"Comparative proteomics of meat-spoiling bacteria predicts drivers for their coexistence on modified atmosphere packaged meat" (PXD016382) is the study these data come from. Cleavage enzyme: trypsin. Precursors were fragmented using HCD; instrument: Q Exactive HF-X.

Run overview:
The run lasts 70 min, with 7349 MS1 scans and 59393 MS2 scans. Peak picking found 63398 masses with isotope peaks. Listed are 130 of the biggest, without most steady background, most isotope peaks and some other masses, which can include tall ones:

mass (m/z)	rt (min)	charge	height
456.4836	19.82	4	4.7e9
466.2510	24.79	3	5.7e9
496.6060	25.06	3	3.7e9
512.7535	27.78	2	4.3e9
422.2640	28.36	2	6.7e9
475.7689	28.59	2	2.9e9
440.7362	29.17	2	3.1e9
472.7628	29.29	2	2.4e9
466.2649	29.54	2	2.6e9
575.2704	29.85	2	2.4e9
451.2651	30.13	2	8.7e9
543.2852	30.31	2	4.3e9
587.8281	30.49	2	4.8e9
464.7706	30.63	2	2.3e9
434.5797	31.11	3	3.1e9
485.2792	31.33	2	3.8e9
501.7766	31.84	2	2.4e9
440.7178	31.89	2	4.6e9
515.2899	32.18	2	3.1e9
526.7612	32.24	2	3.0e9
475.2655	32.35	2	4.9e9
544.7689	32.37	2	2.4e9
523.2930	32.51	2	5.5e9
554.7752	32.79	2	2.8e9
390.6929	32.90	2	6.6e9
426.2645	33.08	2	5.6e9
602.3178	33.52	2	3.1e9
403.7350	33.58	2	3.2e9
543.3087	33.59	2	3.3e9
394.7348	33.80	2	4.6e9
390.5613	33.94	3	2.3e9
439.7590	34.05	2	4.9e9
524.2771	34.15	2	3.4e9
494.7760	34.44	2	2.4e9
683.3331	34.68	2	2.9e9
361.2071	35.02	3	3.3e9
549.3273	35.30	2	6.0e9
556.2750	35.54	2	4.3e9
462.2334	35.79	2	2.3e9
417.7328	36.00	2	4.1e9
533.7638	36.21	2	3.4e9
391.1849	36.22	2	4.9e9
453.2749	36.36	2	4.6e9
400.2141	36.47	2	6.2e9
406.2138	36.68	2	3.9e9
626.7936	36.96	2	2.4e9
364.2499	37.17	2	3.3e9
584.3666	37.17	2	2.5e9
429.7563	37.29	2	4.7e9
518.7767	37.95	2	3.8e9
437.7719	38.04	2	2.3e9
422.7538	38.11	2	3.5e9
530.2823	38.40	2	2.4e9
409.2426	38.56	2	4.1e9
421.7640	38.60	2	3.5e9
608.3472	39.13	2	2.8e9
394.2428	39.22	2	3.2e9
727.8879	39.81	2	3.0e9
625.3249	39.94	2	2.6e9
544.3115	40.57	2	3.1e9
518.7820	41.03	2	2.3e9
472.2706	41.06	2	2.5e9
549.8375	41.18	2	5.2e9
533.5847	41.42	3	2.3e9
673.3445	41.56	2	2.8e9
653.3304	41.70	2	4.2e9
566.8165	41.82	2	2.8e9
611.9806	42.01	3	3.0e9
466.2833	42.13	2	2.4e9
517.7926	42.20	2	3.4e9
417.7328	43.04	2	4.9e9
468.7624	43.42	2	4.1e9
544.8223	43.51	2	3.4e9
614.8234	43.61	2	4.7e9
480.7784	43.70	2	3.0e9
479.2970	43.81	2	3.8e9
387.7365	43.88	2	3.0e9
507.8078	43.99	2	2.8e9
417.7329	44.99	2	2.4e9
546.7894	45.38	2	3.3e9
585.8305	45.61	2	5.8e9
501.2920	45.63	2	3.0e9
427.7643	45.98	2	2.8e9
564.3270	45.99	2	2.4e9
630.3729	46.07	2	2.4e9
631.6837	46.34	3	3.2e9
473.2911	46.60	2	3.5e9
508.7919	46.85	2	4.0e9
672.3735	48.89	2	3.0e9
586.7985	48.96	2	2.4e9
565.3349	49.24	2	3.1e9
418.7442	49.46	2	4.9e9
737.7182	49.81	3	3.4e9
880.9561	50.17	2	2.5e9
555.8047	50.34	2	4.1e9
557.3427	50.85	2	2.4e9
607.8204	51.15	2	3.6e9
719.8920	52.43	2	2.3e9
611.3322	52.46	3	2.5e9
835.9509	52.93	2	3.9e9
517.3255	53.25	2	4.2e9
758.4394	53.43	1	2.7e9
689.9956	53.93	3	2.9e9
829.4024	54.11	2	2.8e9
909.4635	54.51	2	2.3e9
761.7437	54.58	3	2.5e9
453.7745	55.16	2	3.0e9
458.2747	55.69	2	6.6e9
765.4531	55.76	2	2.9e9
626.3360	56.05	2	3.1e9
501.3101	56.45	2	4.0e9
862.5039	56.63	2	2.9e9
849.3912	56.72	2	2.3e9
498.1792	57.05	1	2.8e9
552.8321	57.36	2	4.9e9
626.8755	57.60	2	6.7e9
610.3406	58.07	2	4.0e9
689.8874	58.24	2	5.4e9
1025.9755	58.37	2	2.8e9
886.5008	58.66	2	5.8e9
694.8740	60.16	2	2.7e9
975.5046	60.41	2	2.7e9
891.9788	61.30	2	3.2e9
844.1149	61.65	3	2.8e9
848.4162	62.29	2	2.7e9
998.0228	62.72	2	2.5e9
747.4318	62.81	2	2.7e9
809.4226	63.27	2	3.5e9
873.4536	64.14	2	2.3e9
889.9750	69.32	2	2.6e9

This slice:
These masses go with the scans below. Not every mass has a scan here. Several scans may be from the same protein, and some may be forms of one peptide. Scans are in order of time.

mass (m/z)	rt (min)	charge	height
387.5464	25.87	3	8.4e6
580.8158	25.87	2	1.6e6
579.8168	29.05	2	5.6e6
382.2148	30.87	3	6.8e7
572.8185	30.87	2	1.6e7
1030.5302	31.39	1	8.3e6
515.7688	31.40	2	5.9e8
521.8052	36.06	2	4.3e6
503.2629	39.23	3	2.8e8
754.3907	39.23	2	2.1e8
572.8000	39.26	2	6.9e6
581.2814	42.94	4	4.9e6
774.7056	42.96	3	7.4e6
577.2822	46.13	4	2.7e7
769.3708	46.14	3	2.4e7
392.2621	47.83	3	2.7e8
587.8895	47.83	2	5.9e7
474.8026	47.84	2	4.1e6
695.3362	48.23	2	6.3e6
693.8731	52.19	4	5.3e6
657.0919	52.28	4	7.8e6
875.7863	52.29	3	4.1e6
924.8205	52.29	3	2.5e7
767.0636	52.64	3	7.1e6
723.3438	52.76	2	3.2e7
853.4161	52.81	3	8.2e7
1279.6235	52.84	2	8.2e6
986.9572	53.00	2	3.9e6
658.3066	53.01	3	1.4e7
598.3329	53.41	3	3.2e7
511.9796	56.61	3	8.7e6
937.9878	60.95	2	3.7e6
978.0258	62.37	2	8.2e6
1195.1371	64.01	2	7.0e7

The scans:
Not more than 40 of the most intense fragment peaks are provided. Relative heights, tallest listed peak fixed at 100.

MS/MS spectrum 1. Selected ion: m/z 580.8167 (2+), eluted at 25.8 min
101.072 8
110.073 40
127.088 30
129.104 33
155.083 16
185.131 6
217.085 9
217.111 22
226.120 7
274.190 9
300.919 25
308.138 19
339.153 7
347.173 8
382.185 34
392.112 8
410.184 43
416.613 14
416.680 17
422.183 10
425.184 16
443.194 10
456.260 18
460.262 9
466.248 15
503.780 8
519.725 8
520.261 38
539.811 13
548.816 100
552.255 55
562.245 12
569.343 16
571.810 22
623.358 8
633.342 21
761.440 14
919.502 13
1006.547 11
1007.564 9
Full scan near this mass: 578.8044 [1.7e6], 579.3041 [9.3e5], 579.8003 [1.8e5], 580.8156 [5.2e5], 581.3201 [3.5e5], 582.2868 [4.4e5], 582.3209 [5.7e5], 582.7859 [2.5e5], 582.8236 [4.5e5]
Match: GPSGTKLPM[Oxidation]TR
Confidence: 99%
From: Class I SAM-dependent methyltransferase (C122C_1184, A0A9Q3XVE5)
Annotated peaks: 548.816 is prec-CH4SO++, 520.261 is y4, 127.088 is a2, 571.810 is prec-H2O++, 633.342 is y5, 456.260 is y4-CH4SO, 569.343 is y5-CH4SO, 155.083 is b2, 761.440 is y6, 919.502 is y8, 1006.547 is y9, 460.262 is y8++, 623.358 is b7-H2O, 503.780 is y9++

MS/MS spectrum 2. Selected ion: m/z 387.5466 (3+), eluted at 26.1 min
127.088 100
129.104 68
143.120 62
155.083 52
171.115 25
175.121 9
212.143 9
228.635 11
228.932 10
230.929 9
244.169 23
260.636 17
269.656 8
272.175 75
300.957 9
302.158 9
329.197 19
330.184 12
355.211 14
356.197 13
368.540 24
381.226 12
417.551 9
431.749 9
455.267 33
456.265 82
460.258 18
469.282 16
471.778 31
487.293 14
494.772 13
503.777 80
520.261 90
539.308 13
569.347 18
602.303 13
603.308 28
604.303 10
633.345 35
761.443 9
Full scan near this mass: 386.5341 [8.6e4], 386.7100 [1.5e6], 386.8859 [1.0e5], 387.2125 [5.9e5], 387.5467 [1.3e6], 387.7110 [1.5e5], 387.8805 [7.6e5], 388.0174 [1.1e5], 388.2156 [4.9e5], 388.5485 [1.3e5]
Same neutral mass as scan 1, at another charge and at about the same time. The peaks in common include scan 1's b2, y4, y5, y6, y8++ and y9++.
Match: GPSGTKLPM[Oxidation]TR
Confidence: 99%
From: Class I SAM-dependent methyltransferase (C122C_1184, A0A9Q3XVE5)
Annotated peaks: 127.088 is a2, 520.261 is y4, 456.265 is y4-CH4SO, 503.777 is y9++, 155.083 is b2, 633.345 is y5, 471.778 is y9-CH4SO++, 368.540 is y10+++, 569.347 is y5-CH4SO, 460.258 is y8++, 260.636 is y4++, 494.772 is y9-H2O++, 381.226 is y6++, 228.635 is y4-CH4SO++, 175.121 is y1, 431.749 is y7++, 761.443 is y6

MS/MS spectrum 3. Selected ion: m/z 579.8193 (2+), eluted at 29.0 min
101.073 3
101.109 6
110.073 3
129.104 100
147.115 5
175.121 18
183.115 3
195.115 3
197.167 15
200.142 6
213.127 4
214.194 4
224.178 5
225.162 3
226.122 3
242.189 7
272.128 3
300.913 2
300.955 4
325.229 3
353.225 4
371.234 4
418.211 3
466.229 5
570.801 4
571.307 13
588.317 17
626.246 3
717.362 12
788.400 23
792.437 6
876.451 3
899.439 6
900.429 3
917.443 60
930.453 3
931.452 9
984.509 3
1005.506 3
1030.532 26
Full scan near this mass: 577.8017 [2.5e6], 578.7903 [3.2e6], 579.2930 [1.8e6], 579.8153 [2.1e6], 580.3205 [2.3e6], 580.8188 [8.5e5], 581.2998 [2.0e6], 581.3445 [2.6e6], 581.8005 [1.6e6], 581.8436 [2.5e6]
Match: KIEAEGLQDR
Confidence: 99%
From: Class I SAM-dependent methyltransferase (C122C_1184, A0A9Q3XVE5)
Annotated peaks: 917.443 is y8, 1030.532 is y9, 788.400 is y7, 175.121 is y1, 588.317 is y5, 717.362 is y6, 242.189 is b2, 899.439 is y8-H2O, 101.109 is a1, 224.178 is b2-H2O, 353.225 is b3-H2O, 371.234 is b3, 214.194 is a2, 418.211 is y3, 225.162 is b2-NH3, 984.509 is b9, 101.073 is Imm-Q

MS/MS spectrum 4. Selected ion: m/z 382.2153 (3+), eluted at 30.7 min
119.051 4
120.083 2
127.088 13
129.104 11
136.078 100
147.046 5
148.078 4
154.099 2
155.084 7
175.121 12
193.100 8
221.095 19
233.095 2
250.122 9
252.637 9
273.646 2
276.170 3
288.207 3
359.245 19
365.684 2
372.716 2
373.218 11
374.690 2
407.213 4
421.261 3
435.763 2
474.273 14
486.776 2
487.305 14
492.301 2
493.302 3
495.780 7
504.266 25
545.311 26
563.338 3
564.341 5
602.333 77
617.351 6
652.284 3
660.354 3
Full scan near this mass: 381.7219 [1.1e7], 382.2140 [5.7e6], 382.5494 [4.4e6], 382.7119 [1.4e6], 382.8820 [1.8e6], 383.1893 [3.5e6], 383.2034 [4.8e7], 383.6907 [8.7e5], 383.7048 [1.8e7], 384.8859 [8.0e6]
Relative to scan 2, this peptide measures about 15.99 Da lighter. Shared peaks include that scan's b2 and y1. Moved by the same mass, divided by the ion's charge: scan 2's y4 to 504.266, y4++ to 252.637, y5 to 617.351, y9++ to 495.780.
Match: GPSGTKLPMTR
Confidence: 99%
From: Class I SAM-dependent methyltransferase (C122C_1184, A0A9Q3XVE5)
Annotated peaks: 504.266 is y4, 127.088 is a2, 175.121 is y1, 252.637 is y4++, 155.084 is b2, 495.780 is y9++, 617.351 is y5, 407.213 is y3, 276.170 is y2, 486.776 is y9-H2O++
Probably mixed in: YGADALR, 2+, precursor 383.20. Ions: 221.095 is b2, 288.207 is y2, 359.245 is y3, 474.273 is y4, 545.311 is y5, 602.333 is y6

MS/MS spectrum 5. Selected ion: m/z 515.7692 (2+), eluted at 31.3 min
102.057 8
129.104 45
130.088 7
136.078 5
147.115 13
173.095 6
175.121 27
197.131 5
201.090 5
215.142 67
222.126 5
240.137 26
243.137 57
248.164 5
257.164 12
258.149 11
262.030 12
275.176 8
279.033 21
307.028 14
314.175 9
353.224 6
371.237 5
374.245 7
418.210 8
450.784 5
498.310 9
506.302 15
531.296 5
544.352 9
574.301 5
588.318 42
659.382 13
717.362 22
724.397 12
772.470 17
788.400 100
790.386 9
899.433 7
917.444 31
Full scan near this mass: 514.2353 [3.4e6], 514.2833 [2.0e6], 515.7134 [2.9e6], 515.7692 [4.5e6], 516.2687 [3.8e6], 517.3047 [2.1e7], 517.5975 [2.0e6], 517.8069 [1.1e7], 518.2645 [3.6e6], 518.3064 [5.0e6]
Compared with scan 3, the neutral mass is about 128.10 Da lighter. Shared peaks include scan 3's y1, y3, y5, y6, y7 and y8. Moved by the same mass: scan 3's b3 to 243.137 (b2 here).
Match: IEAEGLQDR
Confidence: 99%
From: Class I SAM-dependent methyltransferase (C122C_1184, A0A9Q3XVE5)
Annotated peaks: 788.400 is y7, 215.142 is a2, 243.137 is b2, 588.318 is y5, 917.444 is y8, 175.121 is y1, 717.362 is y6, 314.175 is b3, 418.210 is y3, 102.057 is Imm-E, 899.433 is y8-H2O, 173.095 is int EA-CO, 201.090 is int EA, 531.296 is y4

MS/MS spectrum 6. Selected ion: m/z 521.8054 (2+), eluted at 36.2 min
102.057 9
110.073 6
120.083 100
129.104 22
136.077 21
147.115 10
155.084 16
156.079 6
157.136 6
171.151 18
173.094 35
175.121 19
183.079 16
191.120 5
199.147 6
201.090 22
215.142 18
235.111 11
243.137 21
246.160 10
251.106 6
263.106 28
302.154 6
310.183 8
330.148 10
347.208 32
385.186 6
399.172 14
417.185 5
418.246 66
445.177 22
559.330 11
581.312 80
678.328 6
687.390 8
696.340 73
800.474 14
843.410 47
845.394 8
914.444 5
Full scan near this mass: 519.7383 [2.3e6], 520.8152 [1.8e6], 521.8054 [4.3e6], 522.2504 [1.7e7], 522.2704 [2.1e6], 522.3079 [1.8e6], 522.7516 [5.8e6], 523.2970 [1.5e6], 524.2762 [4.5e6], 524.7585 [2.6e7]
Match: IEIQGNLQK
Confidence: 90%
From: Class I SAM-dependent methyltransferase (C122C_1184, A0A9Q3XVE5)
Annotated peaks: 129.104 is y1-H2O, 243.137 is b2, 215.142 is a2, 800.474 is y7, 559.330 is y5, 147.115 is y1, 102.057 is Imm-E, 687.390 is y6
Probably mixed in: EAFDYATAR, 2+, precursor 522.25. Ions: 175.121 is y1, 201.090 is b2, 246.160 is y2, 347.208 is y3, 418.246 is y4, 581.312 is y5, 696.340 is y6, 843.410 is y7, 914.444 is y8

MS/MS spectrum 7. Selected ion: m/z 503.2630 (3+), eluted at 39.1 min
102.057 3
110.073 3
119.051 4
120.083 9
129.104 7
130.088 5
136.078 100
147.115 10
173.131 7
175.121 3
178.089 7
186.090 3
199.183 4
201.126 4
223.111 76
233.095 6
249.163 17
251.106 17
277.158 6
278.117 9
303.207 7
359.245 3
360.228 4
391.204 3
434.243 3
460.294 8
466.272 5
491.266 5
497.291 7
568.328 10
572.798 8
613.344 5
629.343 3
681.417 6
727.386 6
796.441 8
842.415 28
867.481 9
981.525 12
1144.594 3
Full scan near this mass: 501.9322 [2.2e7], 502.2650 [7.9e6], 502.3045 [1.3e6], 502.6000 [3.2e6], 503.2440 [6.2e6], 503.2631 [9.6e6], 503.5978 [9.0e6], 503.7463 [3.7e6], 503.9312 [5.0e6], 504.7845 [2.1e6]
Match: SYIYNADIAHNVK
Confidence: 99%
From: Class I SAM-dependent methyltransferase (C122C_1184, A0A9Q3XVE5)
Annotated peaks: 136.078 is Imm-Y, 223.111 is a2, 251.106 is b2, 249.163 is int YI-CO, 981.525 is y9, 568.328 is y5, 147.115 is y1, 278.117 is int YN, 867.481 is y8, 796.441 is y7, 572.798 is y10++, 497.291 is y4, 129.104 is y1-H2O, 681.417 is y6, 233.095 is b2-H2O, 277.158 is int YI, 491.266 is y9++, 130.088 is y1-NH3, 360.228 is y3, 629.343 is y11++, 186.090 is int NA, 110.073 is Imm-H, 1144.594 is y10, 434.243 is y8++, 391.204 is int IYN

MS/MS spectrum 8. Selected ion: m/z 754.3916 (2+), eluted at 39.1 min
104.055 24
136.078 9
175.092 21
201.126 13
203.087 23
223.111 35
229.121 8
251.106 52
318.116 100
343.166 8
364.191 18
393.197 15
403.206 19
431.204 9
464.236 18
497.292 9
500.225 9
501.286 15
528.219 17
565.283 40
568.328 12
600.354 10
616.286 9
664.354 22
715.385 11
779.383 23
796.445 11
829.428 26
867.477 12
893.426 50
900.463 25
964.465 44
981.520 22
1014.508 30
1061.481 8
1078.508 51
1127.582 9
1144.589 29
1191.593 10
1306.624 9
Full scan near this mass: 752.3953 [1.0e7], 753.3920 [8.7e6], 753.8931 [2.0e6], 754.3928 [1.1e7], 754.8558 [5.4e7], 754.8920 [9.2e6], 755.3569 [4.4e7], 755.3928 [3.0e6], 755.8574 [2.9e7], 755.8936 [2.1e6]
The same neutral mass as scan 7, at another charge and at about the same time. Shared peaks include that scan's b2, y4, y5, y7, y8, y9 and y10.
Match: SYIYNADIAHNVK
Confidence: 99%
From: Class I SAM-dependent methyltransferase (C122C_1184, A0A9Q3XVE5)
Annotated peaks: 251.106 is b2, 223.111 is a2, 1144.589 is y10, 981.520 is y9, 364.191 is b3, 867.477 is y8, 568.328 is y5, 796.445 is y7, 497.292 is y4, 136.078 is Imm-Y

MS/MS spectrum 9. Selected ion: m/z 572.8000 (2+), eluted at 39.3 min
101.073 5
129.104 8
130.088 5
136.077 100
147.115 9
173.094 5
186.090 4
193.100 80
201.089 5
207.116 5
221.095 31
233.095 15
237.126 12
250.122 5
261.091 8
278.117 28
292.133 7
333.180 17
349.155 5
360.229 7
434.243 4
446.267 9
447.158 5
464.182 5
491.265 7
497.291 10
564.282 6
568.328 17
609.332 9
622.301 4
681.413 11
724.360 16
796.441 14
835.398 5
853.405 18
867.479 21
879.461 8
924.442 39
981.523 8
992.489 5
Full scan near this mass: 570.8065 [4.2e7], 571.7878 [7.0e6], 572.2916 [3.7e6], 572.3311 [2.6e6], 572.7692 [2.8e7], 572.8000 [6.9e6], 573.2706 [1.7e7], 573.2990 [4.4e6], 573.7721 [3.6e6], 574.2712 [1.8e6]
Against scan 7, the neutral mass is about 363.18 Da lighter. The peaks in common include scan 7's y4, y5, y6, y7, y8, y8++, y9 and y9++.
Match: YNADIAHNVK
Confidence: 99%
From: Class I SAM-dependent methyltransferase (C122C_1184, A0A9Q3XVE5)
Annotated peaks: 136.077 is Imm-Y, 278.117 is b2, 867.479 is y8, 568.328 is y5, 796.441 is y7, 681.413 is y6, 497.291 is y4, 147.115 is y1, 261.091 is b2-NH3, 129.104 is y1-H2O, 981.523 is y9, 360.229 is y3, 491.265 is y9++, 564.282 is prec-NH3++, 447.158 is b4-NH3, 250.122 is a2, 464.182 is b4, 130.088 is y1-NH3, 349.155 is b3, 434.243 is y8++, 186.090 is int NA

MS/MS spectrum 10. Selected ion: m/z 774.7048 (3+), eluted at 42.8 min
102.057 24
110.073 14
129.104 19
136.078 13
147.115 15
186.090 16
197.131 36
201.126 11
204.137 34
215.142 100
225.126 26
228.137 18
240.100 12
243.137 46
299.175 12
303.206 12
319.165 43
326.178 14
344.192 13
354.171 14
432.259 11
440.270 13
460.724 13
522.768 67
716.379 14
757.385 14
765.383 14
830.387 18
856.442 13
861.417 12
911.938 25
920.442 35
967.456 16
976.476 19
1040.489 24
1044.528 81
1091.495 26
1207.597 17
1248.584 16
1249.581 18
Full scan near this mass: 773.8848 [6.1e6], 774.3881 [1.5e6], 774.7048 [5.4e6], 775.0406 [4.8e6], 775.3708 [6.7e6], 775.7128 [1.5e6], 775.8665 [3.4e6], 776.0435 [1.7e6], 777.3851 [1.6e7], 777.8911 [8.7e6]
Match: ELEQTYDHVTSVGM[Oxidation]FEHVGK
Confidence: 99%
From: Class I SAM-dependent methyltransferase (C122C_1184, A0A9Q3XVE5)
Annotated peaks: 215.142 is a2, 243.137 is b2, 920.442 is y8, 204.137 is y2, 225.126 is b2-H2O, 911.938 is y16++, 102.057 is a1, 1040.489 is y18++, 129.104 is y1-H2O, 1207.597 is y11, 967.456 is y17-NH3++, 147.115 is y1, 354.171 is b3-H2O, 716.379 is y6, 110.073 is Imm-H, 440.270 is y4, 460.724 is y8++, 856.442 is y8-CH4SO, 136.078 is Imm-Y, 303.206 is y3, 861.417 is y15++, 201.126 is int VT

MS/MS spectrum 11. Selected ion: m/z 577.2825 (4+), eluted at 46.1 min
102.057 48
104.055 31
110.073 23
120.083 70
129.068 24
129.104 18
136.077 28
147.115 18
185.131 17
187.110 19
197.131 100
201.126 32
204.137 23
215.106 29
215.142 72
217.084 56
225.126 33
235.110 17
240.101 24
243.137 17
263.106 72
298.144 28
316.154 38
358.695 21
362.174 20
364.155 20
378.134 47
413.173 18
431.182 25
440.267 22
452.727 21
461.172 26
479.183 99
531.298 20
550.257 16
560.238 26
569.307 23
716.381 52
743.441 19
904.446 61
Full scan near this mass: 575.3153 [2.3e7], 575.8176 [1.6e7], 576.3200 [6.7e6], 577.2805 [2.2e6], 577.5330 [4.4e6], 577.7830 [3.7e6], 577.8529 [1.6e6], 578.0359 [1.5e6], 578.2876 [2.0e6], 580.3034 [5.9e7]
Compared with scan 10, the neutral mass is about 15.99 Da lighter. Shared peaks include scan 10's b2, y1, y2, y4 and y6. Shifted by that mass, divided by the ion's charge: scan 10's y8 to 904.446, y8++ to 452.727.
Match: ELEQTYDHVTSVGMFEHVGK
Confidence: 90%
From: Class I SAM-dependent methyltransferase (C122C_1184, A0A9Q3XVE5)
Annotated peaks: 215.142 is a2, 120.083 is Imm-F, 904.446 is y8, 716.381 is y6, 102.057 is a1, 225.126 is b2-H2O, 201.126 is int VT, 104.055 is Imm-M, 136.077 is Imm-Y, 204.137 is y2, 110.073 is Imm-H, 569.307 is y5, 440.267 is y4, 358.695 is y6++, 452.727 is y8++, 187.110 is y2-NH3, 147.115 is y1, 129.104 is y1-H2O, 243.137 is b2

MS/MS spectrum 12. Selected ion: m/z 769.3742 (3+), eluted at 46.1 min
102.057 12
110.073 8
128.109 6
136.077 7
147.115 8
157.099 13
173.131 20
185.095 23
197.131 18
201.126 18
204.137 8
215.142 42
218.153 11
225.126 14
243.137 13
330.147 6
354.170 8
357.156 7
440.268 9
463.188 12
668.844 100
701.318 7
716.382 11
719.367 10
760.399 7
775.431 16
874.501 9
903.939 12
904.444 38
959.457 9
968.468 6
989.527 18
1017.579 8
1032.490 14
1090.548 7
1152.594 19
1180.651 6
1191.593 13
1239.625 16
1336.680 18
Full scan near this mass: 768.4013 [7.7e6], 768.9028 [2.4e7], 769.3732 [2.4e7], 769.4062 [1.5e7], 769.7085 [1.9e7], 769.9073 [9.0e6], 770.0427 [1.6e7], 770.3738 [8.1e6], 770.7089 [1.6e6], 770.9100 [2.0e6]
The same neutral mass as scan 11, at another charge and at about the same time. Recurring here: that scan's b2, y1, y2, y4, y6 and y8.
Match: ELEQTYDHVTSVGMFEHVGK
Confidence: 90%
From: Class I SAM-dependent methyltransferase (C122C_1184, A0A9Q3XVE5)
Annotated peaks: 215.142 is a2, 904.444 is y8, 225.126 is b2-H2O, 1032.490 is y18++, 243.137 is b2, 1191.593 is y11, 102.057 is a1, 903.939 is y16++, 716.382 is y6, 959.457 is y17-NH3++, 440.268 is y4, 354.170 is b3-H2O, 147.115 is y1, 110.073 is Imm-H, 204.137 is y2, 1090.548 is y10, 136.077 is Imm-Y

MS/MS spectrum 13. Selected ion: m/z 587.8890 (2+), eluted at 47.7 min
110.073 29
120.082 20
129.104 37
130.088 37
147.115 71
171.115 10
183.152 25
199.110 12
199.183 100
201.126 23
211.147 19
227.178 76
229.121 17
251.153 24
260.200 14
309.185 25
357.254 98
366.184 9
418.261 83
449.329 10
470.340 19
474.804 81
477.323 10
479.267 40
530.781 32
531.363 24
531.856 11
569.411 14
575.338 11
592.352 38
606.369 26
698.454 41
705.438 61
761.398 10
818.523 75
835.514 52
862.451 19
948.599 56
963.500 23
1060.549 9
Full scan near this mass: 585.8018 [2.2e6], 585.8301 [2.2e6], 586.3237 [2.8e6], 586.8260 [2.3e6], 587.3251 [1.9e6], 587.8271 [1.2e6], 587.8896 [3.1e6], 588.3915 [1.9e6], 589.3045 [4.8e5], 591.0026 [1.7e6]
Match: IILHEVIPIK
Confidence: 99%
From: Class I SAM-dependent methyltransferase (C122C_1184, A0A9Q3XVE5)
Annotated peaks: 199.183 is a2, 357.254 is y3, 418.261 is y7++, 474.804 is y8++, 227.178 is b2, 818.523 is b7, 147.115 is y1, 705.438 is b6, 948.599 is y8, 835.514 is y7, 698.454 is y6, 479.267 is int LHEV, 129.104 is y1-H2O, 130.088 is y1-NH3, 110.073 is Imm-H, 606.369 is b5, 251.153 is int LH, 201.126 is int EV-CO, 470.340 is y4, 229.121 is int EV, 569.411 is y5, 260.200 is y2, 477.323 is b4, 449.329 is a4, 366.184 is int HEV
Probably mixed in: IPTTADWTIR, 2+, precursor 587.33. Ions: 211.147 is b2, 575.338 is y4, 862.451 is y7, 963.500 is y8, 1060.549 is y9

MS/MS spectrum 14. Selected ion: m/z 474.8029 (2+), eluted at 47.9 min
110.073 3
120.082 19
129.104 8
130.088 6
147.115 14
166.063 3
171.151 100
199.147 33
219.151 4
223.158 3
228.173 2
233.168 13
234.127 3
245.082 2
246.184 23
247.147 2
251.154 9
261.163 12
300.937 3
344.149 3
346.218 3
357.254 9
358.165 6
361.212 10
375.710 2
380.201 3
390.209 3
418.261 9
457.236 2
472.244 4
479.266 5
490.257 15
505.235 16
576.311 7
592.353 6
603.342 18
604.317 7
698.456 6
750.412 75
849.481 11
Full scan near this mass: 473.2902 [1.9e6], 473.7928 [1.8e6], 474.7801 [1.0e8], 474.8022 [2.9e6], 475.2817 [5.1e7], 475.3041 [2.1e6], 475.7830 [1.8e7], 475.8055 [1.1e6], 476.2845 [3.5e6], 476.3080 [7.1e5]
Compared with scan 13, the neutral mass is about 226.17 Da lighter. Recurring here: that scan's y1, y3, y6 and y7++. Moved by the same mass: scan 13's b4 to 251.154 (b2 here), b5 to 380.201 (b3 here), b6 to 479.266 (b4 here), b7 to 592.353 (b5 here).
Match: LHEVIPIK
Confidence: 85%
Other candidates: something else, probability 15%
From: Class I SAM-dependent methyltransferase (C122C_1184, A0A9Q3XVE5)
Annotated peaks: 147.115 is y1, 418.261 is y7++, 357.254 is y3, 251.154 is b2, 129.104 is y1-H2O, 130.088 is y1-NH3, 698.456 is y6, 592.353 is b5, 479.266 is b4, 110.073 is Imm-H, 223.158 is a2, 380.201 is b3

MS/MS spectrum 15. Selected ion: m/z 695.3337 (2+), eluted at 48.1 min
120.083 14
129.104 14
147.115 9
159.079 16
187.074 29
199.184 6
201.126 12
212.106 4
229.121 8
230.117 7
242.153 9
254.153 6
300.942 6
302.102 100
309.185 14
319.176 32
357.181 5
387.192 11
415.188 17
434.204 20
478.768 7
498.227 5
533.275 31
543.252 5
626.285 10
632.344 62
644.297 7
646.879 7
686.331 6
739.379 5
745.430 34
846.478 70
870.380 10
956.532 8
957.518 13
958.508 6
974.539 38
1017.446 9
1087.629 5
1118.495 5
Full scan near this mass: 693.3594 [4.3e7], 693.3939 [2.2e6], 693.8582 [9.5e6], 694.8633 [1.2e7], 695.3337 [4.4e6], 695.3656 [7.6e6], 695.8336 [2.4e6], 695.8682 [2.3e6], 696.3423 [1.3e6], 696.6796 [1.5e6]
Match: ASLTFGEAYMDGK
Confidence: 90%
From: Class I SAM-dependent methyltransferase (C122C_1184, A0A9Q3XVE5)
Annotated peaks: 159.079 is b2, 129.104 is y1-H2O, 120.083 is Imm-F, 870.380 is y8, 147.115 is y1, 1017.446 is y9, 254.153 is b3-H2O, 686.331 is prec-H2O++, 1118.495 is y10

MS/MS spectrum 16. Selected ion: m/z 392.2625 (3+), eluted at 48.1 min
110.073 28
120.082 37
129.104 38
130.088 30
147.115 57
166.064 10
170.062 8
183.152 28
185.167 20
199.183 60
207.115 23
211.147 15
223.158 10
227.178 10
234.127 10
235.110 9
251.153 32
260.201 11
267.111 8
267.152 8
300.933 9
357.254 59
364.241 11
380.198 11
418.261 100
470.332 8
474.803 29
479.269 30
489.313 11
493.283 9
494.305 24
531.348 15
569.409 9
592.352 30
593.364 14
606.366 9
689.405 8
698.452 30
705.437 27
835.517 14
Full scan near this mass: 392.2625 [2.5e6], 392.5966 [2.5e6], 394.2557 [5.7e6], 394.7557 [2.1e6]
Same neutral mass as scan 13, in a different charge state and at about the same time. Recurring here: scan 13's y1, y2, y3, y5, y6, y7, y7++ and y8++.
Match: IILHEVIPIK
Confidence: 99%
From: Class I SAM-dependent methyltransferase (C122C_1184, A0A9Q3XVE5)
Annotated peaks: 418.261 is y7++, 199.183 is a2, 357.254 is y3, 147.115 is y1, 129.104 is y1-H2O, 251.153 is int LH, 698.452 is y6, 479.269 is int LHEV, 130.088 is y1-NH3, 474.803 is y8++, 183.152 is int IP-CO, 110.073 is Imm-H, 705.437 is b6, 531.348 is y9++, 211.147 is int IP, 835.517 is y7, 380.198 is int LHE, 364.241 is int ILH, 260.201 is y2, 227.178 is b2, 223.158 is int LH-CO, 569.409 is y5, 493.283 is int ILHE, 606.366 is b5, 267.111 is int HE

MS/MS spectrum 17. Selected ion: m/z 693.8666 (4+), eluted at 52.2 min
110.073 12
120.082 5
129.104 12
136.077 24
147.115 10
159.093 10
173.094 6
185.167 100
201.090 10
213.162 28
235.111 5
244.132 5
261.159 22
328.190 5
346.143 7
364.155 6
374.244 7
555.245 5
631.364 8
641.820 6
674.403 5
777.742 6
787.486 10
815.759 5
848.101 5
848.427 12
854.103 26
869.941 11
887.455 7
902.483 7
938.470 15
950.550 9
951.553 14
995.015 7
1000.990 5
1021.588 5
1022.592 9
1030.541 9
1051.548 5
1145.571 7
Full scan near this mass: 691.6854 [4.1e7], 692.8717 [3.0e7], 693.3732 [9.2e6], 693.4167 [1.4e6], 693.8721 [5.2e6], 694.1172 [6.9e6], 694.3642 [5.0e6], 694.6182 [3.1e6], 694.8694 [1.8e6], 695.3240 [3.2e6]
Match: LVDNGTALIHGITGQHDGAGVDAWINK
Confidence: 99%
From: Class I SAM-dependent methyltransferase (C122C_1184, A0A9Q3XVE5)
Annotated peaks: 185.167 is a2, 213.162 is b2, 854.103 is y25+++, 261.159 is y2, 938.470 is y18++, 110.073 is Imm-H, 129.104 is y1-H2O, 869.941 is y17++, 147.115 is y1, 159.093 is Imm-W, 1030.541 is y10, 631.364 is y5, 995.015 is y19++, 374.244 is y3, 902.483 is y8, 1145.571 is y11, 173.094 is int TA, 641.820 is y12++, 777.742 is y23+++, 1051.548 is y20++, 244.132 is y2-NH3, 815.759 is y24+++, 328.190 is b3

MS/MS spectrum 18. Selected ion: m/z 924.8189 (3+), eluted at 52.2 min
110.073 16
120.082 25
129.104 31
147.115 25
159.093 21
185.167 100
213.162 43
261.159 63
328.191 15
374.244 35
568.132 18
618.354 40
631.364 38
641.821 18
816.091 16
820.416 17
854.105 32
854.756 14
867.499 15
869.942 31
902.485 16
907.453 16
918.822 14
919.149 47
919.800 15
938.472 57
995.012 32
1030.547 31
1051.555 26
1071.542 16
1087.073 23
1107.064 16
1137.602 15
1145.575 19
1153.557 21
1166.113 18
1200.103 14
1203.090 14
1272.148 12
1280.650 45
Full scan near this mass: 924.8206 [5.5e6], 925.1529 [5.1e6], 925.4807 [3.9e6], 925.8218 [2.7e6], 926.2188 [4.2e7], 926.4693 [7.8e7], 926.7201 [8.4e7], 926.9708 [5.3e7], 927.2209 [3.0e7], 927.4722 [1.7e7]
Same neutral mass as scan 17, in a different charge state and at about the same time. Recurring here: that scan's y10, y11, y12++, y17++, y18++, y19++, y20++ and y25+++.
Match: LVDNGTALIHGITGQHDGAGVDAWINK
Confidence: 99%
From: Class I SAM-dependent methyltransferase (C122C_1184, A0A9Q3XVE5)
Annotated peaks: 185.167 is a2, 261.159 is y2, 938.472 is y18++, 919.149 is prec-NH3+++, 1280.650 is y25++, 213.162 is b2, 631.364 is y5, 374.244 is y3, 995.012 is y19++, 854.105 is y25+++, 129.104 is y1-H2O, 869.942 is y17++, 1030.547 is y10, 1051.555 is y20++, 147.115 is y1, 1087.073 is y21++, 159.093 is Imm-W, 1145.575 is y11, 1166.113 is y23++, 641.821 is y12++, 902.485 is y8, 110.073 is Imm-H, 1071.542 is b22++, 1107.064 is b23++, 1137.602 is y22++, 328.191 is b3, 918.822 is prec-H2O+++, 1200.103 is b24++

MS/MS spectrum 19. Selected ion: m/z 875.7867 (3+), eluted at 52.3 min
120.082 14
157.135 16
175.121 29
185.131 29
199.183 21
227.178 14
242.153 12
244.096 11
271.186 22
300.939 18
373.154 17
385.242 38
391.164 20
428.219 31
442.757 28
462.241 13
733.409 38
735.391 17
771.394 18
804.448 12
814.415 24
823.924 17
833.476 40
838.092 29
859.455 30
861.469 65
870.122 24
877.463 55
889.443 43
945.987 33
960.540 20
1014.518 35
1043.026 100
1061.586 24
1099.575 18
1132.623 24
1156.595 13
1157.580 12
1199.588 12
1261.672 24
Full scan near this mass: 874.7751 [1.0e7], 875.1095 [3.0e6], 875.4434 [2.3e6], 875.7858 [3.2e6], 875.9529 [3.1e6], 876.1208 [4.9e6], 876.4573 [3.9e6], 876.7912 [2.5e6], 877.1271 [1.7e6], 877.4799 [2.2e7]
Match: IAENIGHIMTSSMQIDDVEPLRR
Confidence: 99%
From: Class I SAM-dependent methyltransferase (C122C_1184, A0A9Q3XVE5)
Annotated peaks: 1043.026 is y18++, 889.443 is y15++, 385.242 is y6++, 1014.518 is y17++, 945.987 is y16++, 428.219 is b4, 185.131 is b2, 175.121 is y1, 838.092 is y22+++, 442.757 is y7++, 814.415 is y21+++, 271.186 is y4++, 771.394 is y20+++, 1099.575 is y19++, 823.924 is y14++, 735.391 is b7, 157.135 is a2, 1156.595 is y20++, 242.153 is int QI, 244.096 is int EN

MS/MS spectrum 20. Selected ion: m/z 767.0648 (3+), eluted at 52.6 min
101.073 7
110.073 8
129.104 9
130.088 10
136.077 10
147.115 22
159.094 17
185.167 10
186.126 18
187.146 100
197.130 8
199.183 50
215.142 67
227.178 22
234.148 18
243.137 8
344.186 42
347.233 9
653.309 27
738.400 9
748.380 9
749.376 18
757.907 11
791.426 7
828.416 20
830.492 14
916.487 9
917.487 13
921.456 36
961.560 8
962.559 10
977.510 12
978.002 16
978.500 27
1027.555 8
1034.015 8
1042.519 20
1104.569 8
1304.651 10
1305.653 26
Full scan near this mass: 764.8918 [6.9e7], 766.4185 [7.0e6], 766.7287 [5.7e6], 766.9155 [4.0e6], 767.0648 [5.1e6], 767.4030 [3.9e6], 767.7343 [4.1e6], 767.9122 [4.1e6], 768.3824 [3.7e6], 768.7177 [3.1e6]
Match: TLEIWTENFHHVSEEVISK via the M+1 peak
Confidence: 99%
From: Class I SAM-dependent methyltransferase (C122C_1184, A0A9Q3XVE5)
Annotated peaks: 187.146 is a2, 215.142 is b2, 344.186 is b3, 921.456 is y15++, 978.500 is y16++ 13C, 147.115 is y1, 828.416 is y14++, 1042.519 is y17++, 234.148 is y2, 159.094 is Imm-W, 978.002 is y16++, 130.088 is y1-NH3, 347.233 is y3, 129.104 is y1-H2O, 243.137 is int LE, 1034.015 is y17-NH3++, 110.073 is Imm-H, 1027.555 is y9, 197.130 is b2-H2O, 791.426 is y7

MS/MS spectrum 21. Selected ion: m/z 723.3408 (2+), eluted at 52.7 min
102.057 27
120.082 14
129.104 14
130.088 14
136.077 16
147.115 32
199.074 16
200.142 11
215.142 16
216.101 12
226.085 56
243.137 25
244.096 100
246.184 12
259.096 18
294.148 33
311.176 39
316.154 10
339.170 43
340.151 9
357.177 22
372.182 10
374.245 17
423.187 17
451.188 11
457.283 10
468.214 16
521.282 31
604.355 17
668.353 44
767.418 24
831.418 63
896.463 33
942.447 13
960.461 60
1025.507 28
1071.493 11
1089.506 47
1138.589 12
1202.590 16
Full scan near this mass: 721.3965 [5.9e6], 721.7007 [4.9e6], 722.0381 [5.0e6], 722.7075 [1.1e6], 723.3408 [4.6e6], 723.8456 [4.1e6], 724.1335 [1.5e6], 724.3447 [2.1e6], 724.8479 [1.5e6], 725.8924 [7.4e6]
Match: ENLEEYFM[Oxidation]QVK
Confidence: 99%
From: Class I SAM-dependent methyltransferase (C122C_1184, A0A9Q3XVE5)
Annotated peaks: 244.096 is b2, 831.418 is y6, 960.461 is y7, 226.085 is b2-H2O, 1089.506 is y8, 668.353 is y5, 339.170 is b3-H2O, 896.463 is y7-CH4SO, 147.115 is y1, 521.282 is y4, 1025.507 is y8-CH4SO, 102.057 is a1, 243.137 is int LE, 767.418 is y6-CH4SO, 357.177 is b3, 259.096 is int EE, 604.355 is y5-CH4SO, 374.245 is y3, 1202.590 is y9, 215.142 is int LE-CO, 136.077 is Imm-Y, 468.214 is b4-H2O, 130.088 is y1-NH3, 129.104 is y1-H2O, 120.082 is Imm-F, 942.447 is y7-H2O, 216.101 is a2, 1138.589 is y9-CH4SO, 246.184 is y2, 1071.493 is y8-H2O, 372.182 is int LEE, 457.283 is y4-CH4SO, 340.151 is b3-NH3

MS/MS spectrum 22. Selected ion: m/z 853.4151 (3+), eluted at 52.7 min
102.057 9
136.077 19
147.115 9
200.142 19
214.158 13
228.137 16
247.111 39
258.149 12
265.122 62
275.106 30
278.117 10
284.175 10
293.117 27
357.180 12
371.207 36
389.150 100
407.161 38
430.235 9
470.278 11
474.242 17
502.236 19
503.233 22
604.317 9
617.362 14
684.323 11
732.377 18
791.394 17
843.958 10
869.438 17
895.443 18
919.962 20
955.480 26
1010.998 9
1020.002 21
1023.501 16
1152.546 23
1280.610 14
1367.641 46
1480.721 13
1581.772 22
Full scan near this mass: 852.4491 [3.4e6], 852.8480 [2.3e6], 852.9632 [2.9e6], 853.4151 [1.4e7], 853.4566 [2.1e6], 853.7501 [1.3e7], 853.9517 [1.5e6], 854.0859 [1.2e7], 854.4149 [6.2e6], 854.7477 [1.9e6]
Match: EYNLEATGVTLSQEQYDFVSHK
Confidence: 99%
From: Class I SAM-dependent methyltransferase (C122C_1184, A0A9Q3XVE5)
Annotated peaks: 389.150 is b3-H2O, 265.122 is a2, 1367.641 is y11, 407.161 is b3, 371.207 is y3, 275.106 is b2-H2O, 293.117 is b2, 955.480 is y17++, 1152.546 is y9, 1581.772 is y13, 1020.002 is y18++, 919.962 is y16++, 200.142 is int NL-CO, 502.236 is b4-H2O, 136.077 is Imm-Y, 732.377 is y6, 895.443 is y7, 869.438 is y15++, 791.394 is y13++, 228.137 is int NL, 1023.501 is y8, 1280.610 is y10, 1480.721 is y12, 357.180 is int NLE, 258.149 is int TGV, 470.278 is y4, 684.323 is y11++, 284.175 is y2, 278.117 is int YN, 1010.998 is y18-H2O++, 147.115 is y1, 430.235 is int TLSQ, 102.057 is a1

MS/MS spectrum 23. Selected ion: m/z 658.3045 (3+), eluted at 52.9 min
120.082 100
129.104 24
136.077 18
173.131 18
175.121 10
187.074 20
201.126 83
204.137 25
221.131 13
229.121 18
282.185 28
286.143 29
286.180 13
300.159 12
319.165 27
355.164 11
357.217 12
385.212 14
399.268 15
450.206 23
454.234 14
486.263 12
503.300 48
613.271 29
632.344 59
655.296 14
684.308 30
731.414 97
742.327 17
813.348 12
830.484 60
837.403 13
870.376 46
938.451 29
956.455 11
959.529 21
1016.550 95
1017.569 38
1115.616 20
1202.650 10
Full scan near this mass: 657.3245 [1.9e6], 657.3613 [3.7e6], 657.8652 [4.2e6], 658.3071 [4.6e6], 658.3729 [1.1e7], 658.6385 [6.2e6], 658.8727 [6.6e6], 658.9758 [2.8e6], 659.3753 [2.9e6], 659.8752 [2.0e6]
Match: DIMSHASLTFGEAYMDGK
Confidence: 99%
From: Class I SAM-dependent methyltransferase (C122C_1184, A0A9Q3XVE5)
Annotated peaks: 120.082 is Imm-F, 201.126 is a2, 870.376 is y8, 684.308 is y6, 938.451 is b9-H2O, 613.271 is y5, 319.165 is y3, 204.137 is y2, 129.104 is y1-H2O, 450.206 is y4, 187.074 is int GE, 229.121 is b2, 136.077 is Imm-Y, 742.327 is b7, 655.296 is b6, 837.403 is b8-H2O, 813.348 is y7, 956.455 is b9
Probably mixed in: LSVGEVVEGTVAR, 2+, precursor 658.37. Ions: 175.121 is y1, 357.217 is b4, 486.263 is b5, 503.300 is y5, 632.344 is y6, 731.414 is y7, 830.484 is y8, 959.529 is y9, 1016.550 is y10, 1115.616 is y11, 1202.650 is y12

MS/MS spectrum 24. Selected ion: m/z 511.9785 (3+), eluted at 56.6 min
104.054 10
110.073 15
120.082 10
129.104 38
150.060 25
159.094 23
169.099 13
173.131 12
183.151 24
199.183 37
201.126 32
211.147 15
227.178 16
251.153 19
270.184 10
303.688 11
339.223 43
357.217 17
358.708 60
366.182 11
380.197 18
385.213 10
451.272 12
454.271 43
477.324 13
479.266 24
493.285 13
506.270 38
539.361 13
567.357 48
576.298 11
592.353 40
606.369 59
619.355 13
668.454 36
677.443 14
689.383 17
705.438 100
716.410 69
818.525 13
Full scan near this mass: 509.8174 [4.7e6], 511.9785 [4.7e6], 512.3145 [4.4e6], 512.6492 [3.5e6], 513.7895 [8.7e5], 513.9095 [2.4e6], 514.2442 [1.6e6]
Against scan 16, this peptide measures about 359.15 Da heavier. The peaks in common include that scan's b2, b5 and b6. Moved by the same mass: that scan's y1 to 506.270 (y4 here), y2 to 619.355 (y5 here), y3 to 716.410 (y6 here).
Match: IILHEVIPIKDIM
Confidence: 99%
From: Class I SAM-dependent methyltransferase (C122C_1184, A0A9Q3XVE5)
Annotated peaks: 705.438 is b6, 716.410 is y6, 358.708 is y6++, 606.369 is b5, 567.357 is int PIKDI, 454.271 is int PIKD, 506.270 is y4, 199.183 is a2, 150.060 is y1, 479.266 is int LHEV, 183.151 is int IP-CO, 251.153 is int LH, 380.197 is int LHE, 357.217 is int IKD, 227.178 is b2, 110.073 is Imm-H, 211.147 is int IP, 677.443 is a6, 818.525 is b7, 477.324 is b4, 619.355 is y5, 493.285 is int ILHE, 366.182 is int HEV, 303.688 is b5++, 104.054 is Imm-M

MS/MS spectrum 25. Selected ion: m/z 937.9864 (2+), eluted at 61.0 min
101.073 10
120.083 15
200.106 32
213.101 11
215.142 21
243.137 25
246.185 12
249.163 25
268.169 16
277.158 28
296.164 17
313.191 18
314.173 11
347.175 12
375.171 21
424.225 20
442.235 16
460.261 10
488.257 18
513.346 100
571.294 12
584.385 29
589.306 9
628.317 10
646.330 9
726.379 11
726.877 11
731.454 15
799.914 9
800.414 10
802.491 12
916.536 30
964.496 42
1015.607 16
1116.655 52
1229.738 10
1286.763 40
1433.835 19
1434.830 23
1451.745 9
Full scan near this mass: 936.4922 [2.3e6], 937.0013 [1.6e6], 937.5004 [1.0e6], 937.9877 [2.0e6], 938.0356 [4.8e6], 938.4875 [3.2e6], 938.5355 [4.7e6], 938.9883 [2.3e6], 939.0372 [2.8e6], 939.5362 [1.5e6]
Match: YIFPGGYIPNIAENIGH
Confidence: 80%
Other candidates: something else, probability 20%
From: Class I SAM-dependent methyltransferase (C122C_1184, A0A9Q3XVE5), if the peptide is right
Annotated peaks: 964.496 is y9, 277.158 is b2, 249.163 is a2, 375.171 is int PGGY, 424.225 is b3, 488.257 is int YIPN, 296.164 is int IAE-H2O, 120.083 is Imm-F, 726.877 is y14++ 13C, 726.379 is y14++, 314.173 is int IAE, 213.101 is y2, 800.414 is y15++ 13C, 1451.745 is y14, 799.914 is y15++

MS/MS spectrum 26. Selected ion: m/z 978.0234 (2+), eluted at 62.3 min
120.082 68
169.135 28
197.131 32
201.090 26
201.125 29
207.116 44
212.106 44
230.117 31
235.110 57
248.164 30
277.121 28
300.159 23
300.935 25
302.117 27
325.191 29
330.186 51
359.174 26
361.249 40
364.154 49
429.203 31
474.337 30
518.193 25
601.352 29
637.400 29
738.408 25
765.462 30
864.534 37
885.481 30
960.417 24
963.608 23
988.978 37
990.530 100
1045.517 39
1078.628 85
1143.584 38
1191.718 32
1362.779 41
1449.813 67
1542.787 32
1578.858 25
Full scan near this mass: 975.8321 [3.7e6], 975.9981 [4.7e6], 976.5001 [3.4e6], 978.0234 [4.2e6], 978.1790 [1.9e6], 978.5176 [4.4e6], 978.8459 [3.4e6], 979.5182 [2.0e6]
Match: AASFESGNIDVVQYLLTK
Confidence: 99%
From: Class I SAM-dependent methyltransferase (C122C_1184, A0A9Q3XVE5)
Annotated peaks: 1078.628 is y9, 120.082 is Imm-F, 1449.813 is y13, 235.110 is int SF, 364.154 is int SFE, 207.116 is int SF-CO, 212.106 is b3-H2O, 1362.779 is y12, 361.249 is y3, 864.534 is y7, 1191.718 is y10, 230.117 is b3, 765.462 is y6, 474.337 is y4, 248.164 is y2, 637.400 is y5, 277.121 is int FE, 359.174 is b4-H2O, 1578.858 is y14, 963.608 is y8

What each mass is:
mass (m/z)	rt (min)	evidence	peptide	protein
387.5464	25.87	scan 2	GPSGTKLPM[Oxidation]TR	Class I SAM-dependent methyltransferase (A0A9Q3XVE5)
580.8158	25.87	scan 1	GPSGTKLPM[Oxidation]TR	Class I SAM-dependent methyltransferase (A0A9Q3XVE5)
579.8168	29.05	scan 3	KIEAEGLQDR	Class I SAM-dependent methyltransferase (A0A9Q3XVE5)
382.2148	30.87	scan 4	GPSGTKLPMTR	Class I SAM-dependent methyltransferase (A0A9Q3XVE5)
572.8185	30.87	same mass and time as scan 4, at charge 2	GPSGTKLPMTR	Class I SAM-dependent methyltransferase (A0A9Q3XVE5)
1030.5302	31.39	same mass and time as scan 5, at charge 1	IEAEGLQDR	Class I SAM-dependent methyltransferase (A0A9Q3XVE5)
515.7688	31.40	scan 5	IEAEGLQDR	Class I SAM-dependent methyltransferase (A0A9Q3XVE5)
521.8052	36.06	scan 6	IEIQGNLQK	Class I SAM-dependent methyltransferase (A0A9Q3XVE5)
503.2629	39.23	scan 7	SYIYNADIAHNVK	Class I SAM-dependent methyltransferase (A0A9Q3XVE5)
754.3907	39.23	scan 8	SYIYNADIAHNVK	Class I SAM-dependent methyltransferase (A0A9Q3XVE5)
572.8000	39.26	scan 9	YNADIAHNVK	Class I SAM-dependent methyltransferase (A0A9Q3XVE5)
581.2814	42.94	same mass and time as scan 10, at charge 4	ELEQTYDHVTSVGM[Oxidation]FEHVGK	Class I SAM-dependent methyltransferase (A0A9Q3XVE5)
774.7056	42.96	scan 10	ELEQTYDHVTSVGM[Oxidation]FEHVGK	Class I SAM-dependent methyltransferase (A0A9Q3XVE5)
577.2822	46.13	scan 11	ELEQTYDHVTSVGMFEHVGK	Class I SAM-dependent methyltransferase (A0A9Q3XVE5)
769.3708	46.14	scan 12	ELEQTYDHVTSVGMFEHVGK	Class I SAM-dependent methyltransferase (A0A9Q3XVE5)
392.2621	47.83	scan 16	IILHEVIPIK	Class I SAM-dependent methyltransferase (A0A9Q3XVE5)
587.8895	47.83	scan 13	IILHEVIPIK	Class I SAM-dependent methyltransferase (A0A9Q3XVE5)
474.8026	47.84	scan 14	LHEVIPIK	Class I SAM-dependent methyltransferase (A0A9Q3XVE5)
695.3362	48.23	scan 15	ASLTFGEAYMDGK	Class I SAM-dependent methyltransferase (A0A9Q3XVE5)
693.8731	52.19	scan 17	LVDNGTALIHGITGQHDGAGVDAWINK	Class I SAM-dependent methyltransferase (A0A9Q3XVE5)
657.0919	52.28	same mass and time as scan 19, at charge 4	IAENIGHIMTSSMQIDDVEPLRR	Class I SAM-dependent methyltransferase (A0A9Q3XVE5)
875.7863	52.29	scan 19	IAENIGHIMTSSMQIDDVEPLRR	Class I SAM-dependent methyltransferase (A0A9Q3XVE5)
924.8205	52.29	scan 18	LVDNGTALIHGITGQHDGAGVDAWINK	Class I SAM-dependent methyltransferase (A0A9Q3XVE5)
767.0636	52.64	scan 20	TLEIWTENFHHVSEEVISK via the M+1 peak	Class I SAM-dependent methyltransferase (A0A9Q3XVE5)
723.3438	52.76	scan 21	ENLEEYFM[Oxidation]QVK	Class I SAM-dependent methyltransferase (A0A9Q3XVE5)
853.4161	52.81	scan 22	EYNLEATGVTLSQEQYDFVSHK	Class I SAM-dependent methyltransferase (A0A9Q3XVE5)
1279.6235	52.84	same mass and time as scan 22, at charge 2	EYNLEATGVTLSQEQYDFVSHK	Class I SAM-dependent methyltransferase (A0A9Q3XVE5)
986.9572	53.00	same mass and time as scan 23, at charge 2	DIMSHASLTFGEAYMDGK	Class I SAM-dependent methyltransferase (A0A9Q3XVE5)
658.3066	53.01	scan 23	DIMSHASLTFGEAYMDGK	Class I SAM-dependent methyltransferase (A0A9Q3XVE5)
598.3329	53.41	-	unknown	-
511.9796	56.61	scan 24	IILHEVIPIKDIM	Class I SAM-dependent methyltransferase (A0A9Q3XVE5)
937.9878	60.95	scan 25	YIFPGGYIPNIAENIGH (uncertain)	Class I SAM-dependent methyltransferase (A0A9Q3XVE5), if the peptide is right
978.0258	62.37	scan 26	AASFESGNIDVVQYLLTK	Class I SAM-dependent methyltransferase (A0A9Q3XVE5)
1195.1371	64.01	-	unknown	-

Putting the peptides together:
- Scans 1, 2, 3, 4, 5, 6, 7, 8, 9, 10, 11, 12, 13, 14, 15, 16, 17, 18, 19, 20, 21, 22, 23, 24 and 26: 18 peptides of Class I SAM-dependent methyltransferase (C122C_1184, A0A9Q3XVE5). These scans cover residues 40-76, 185-215, 225-255, 258-284, 295-317, 322-340 and 357-398 of its 398 residues. Scan 25 may belong here too.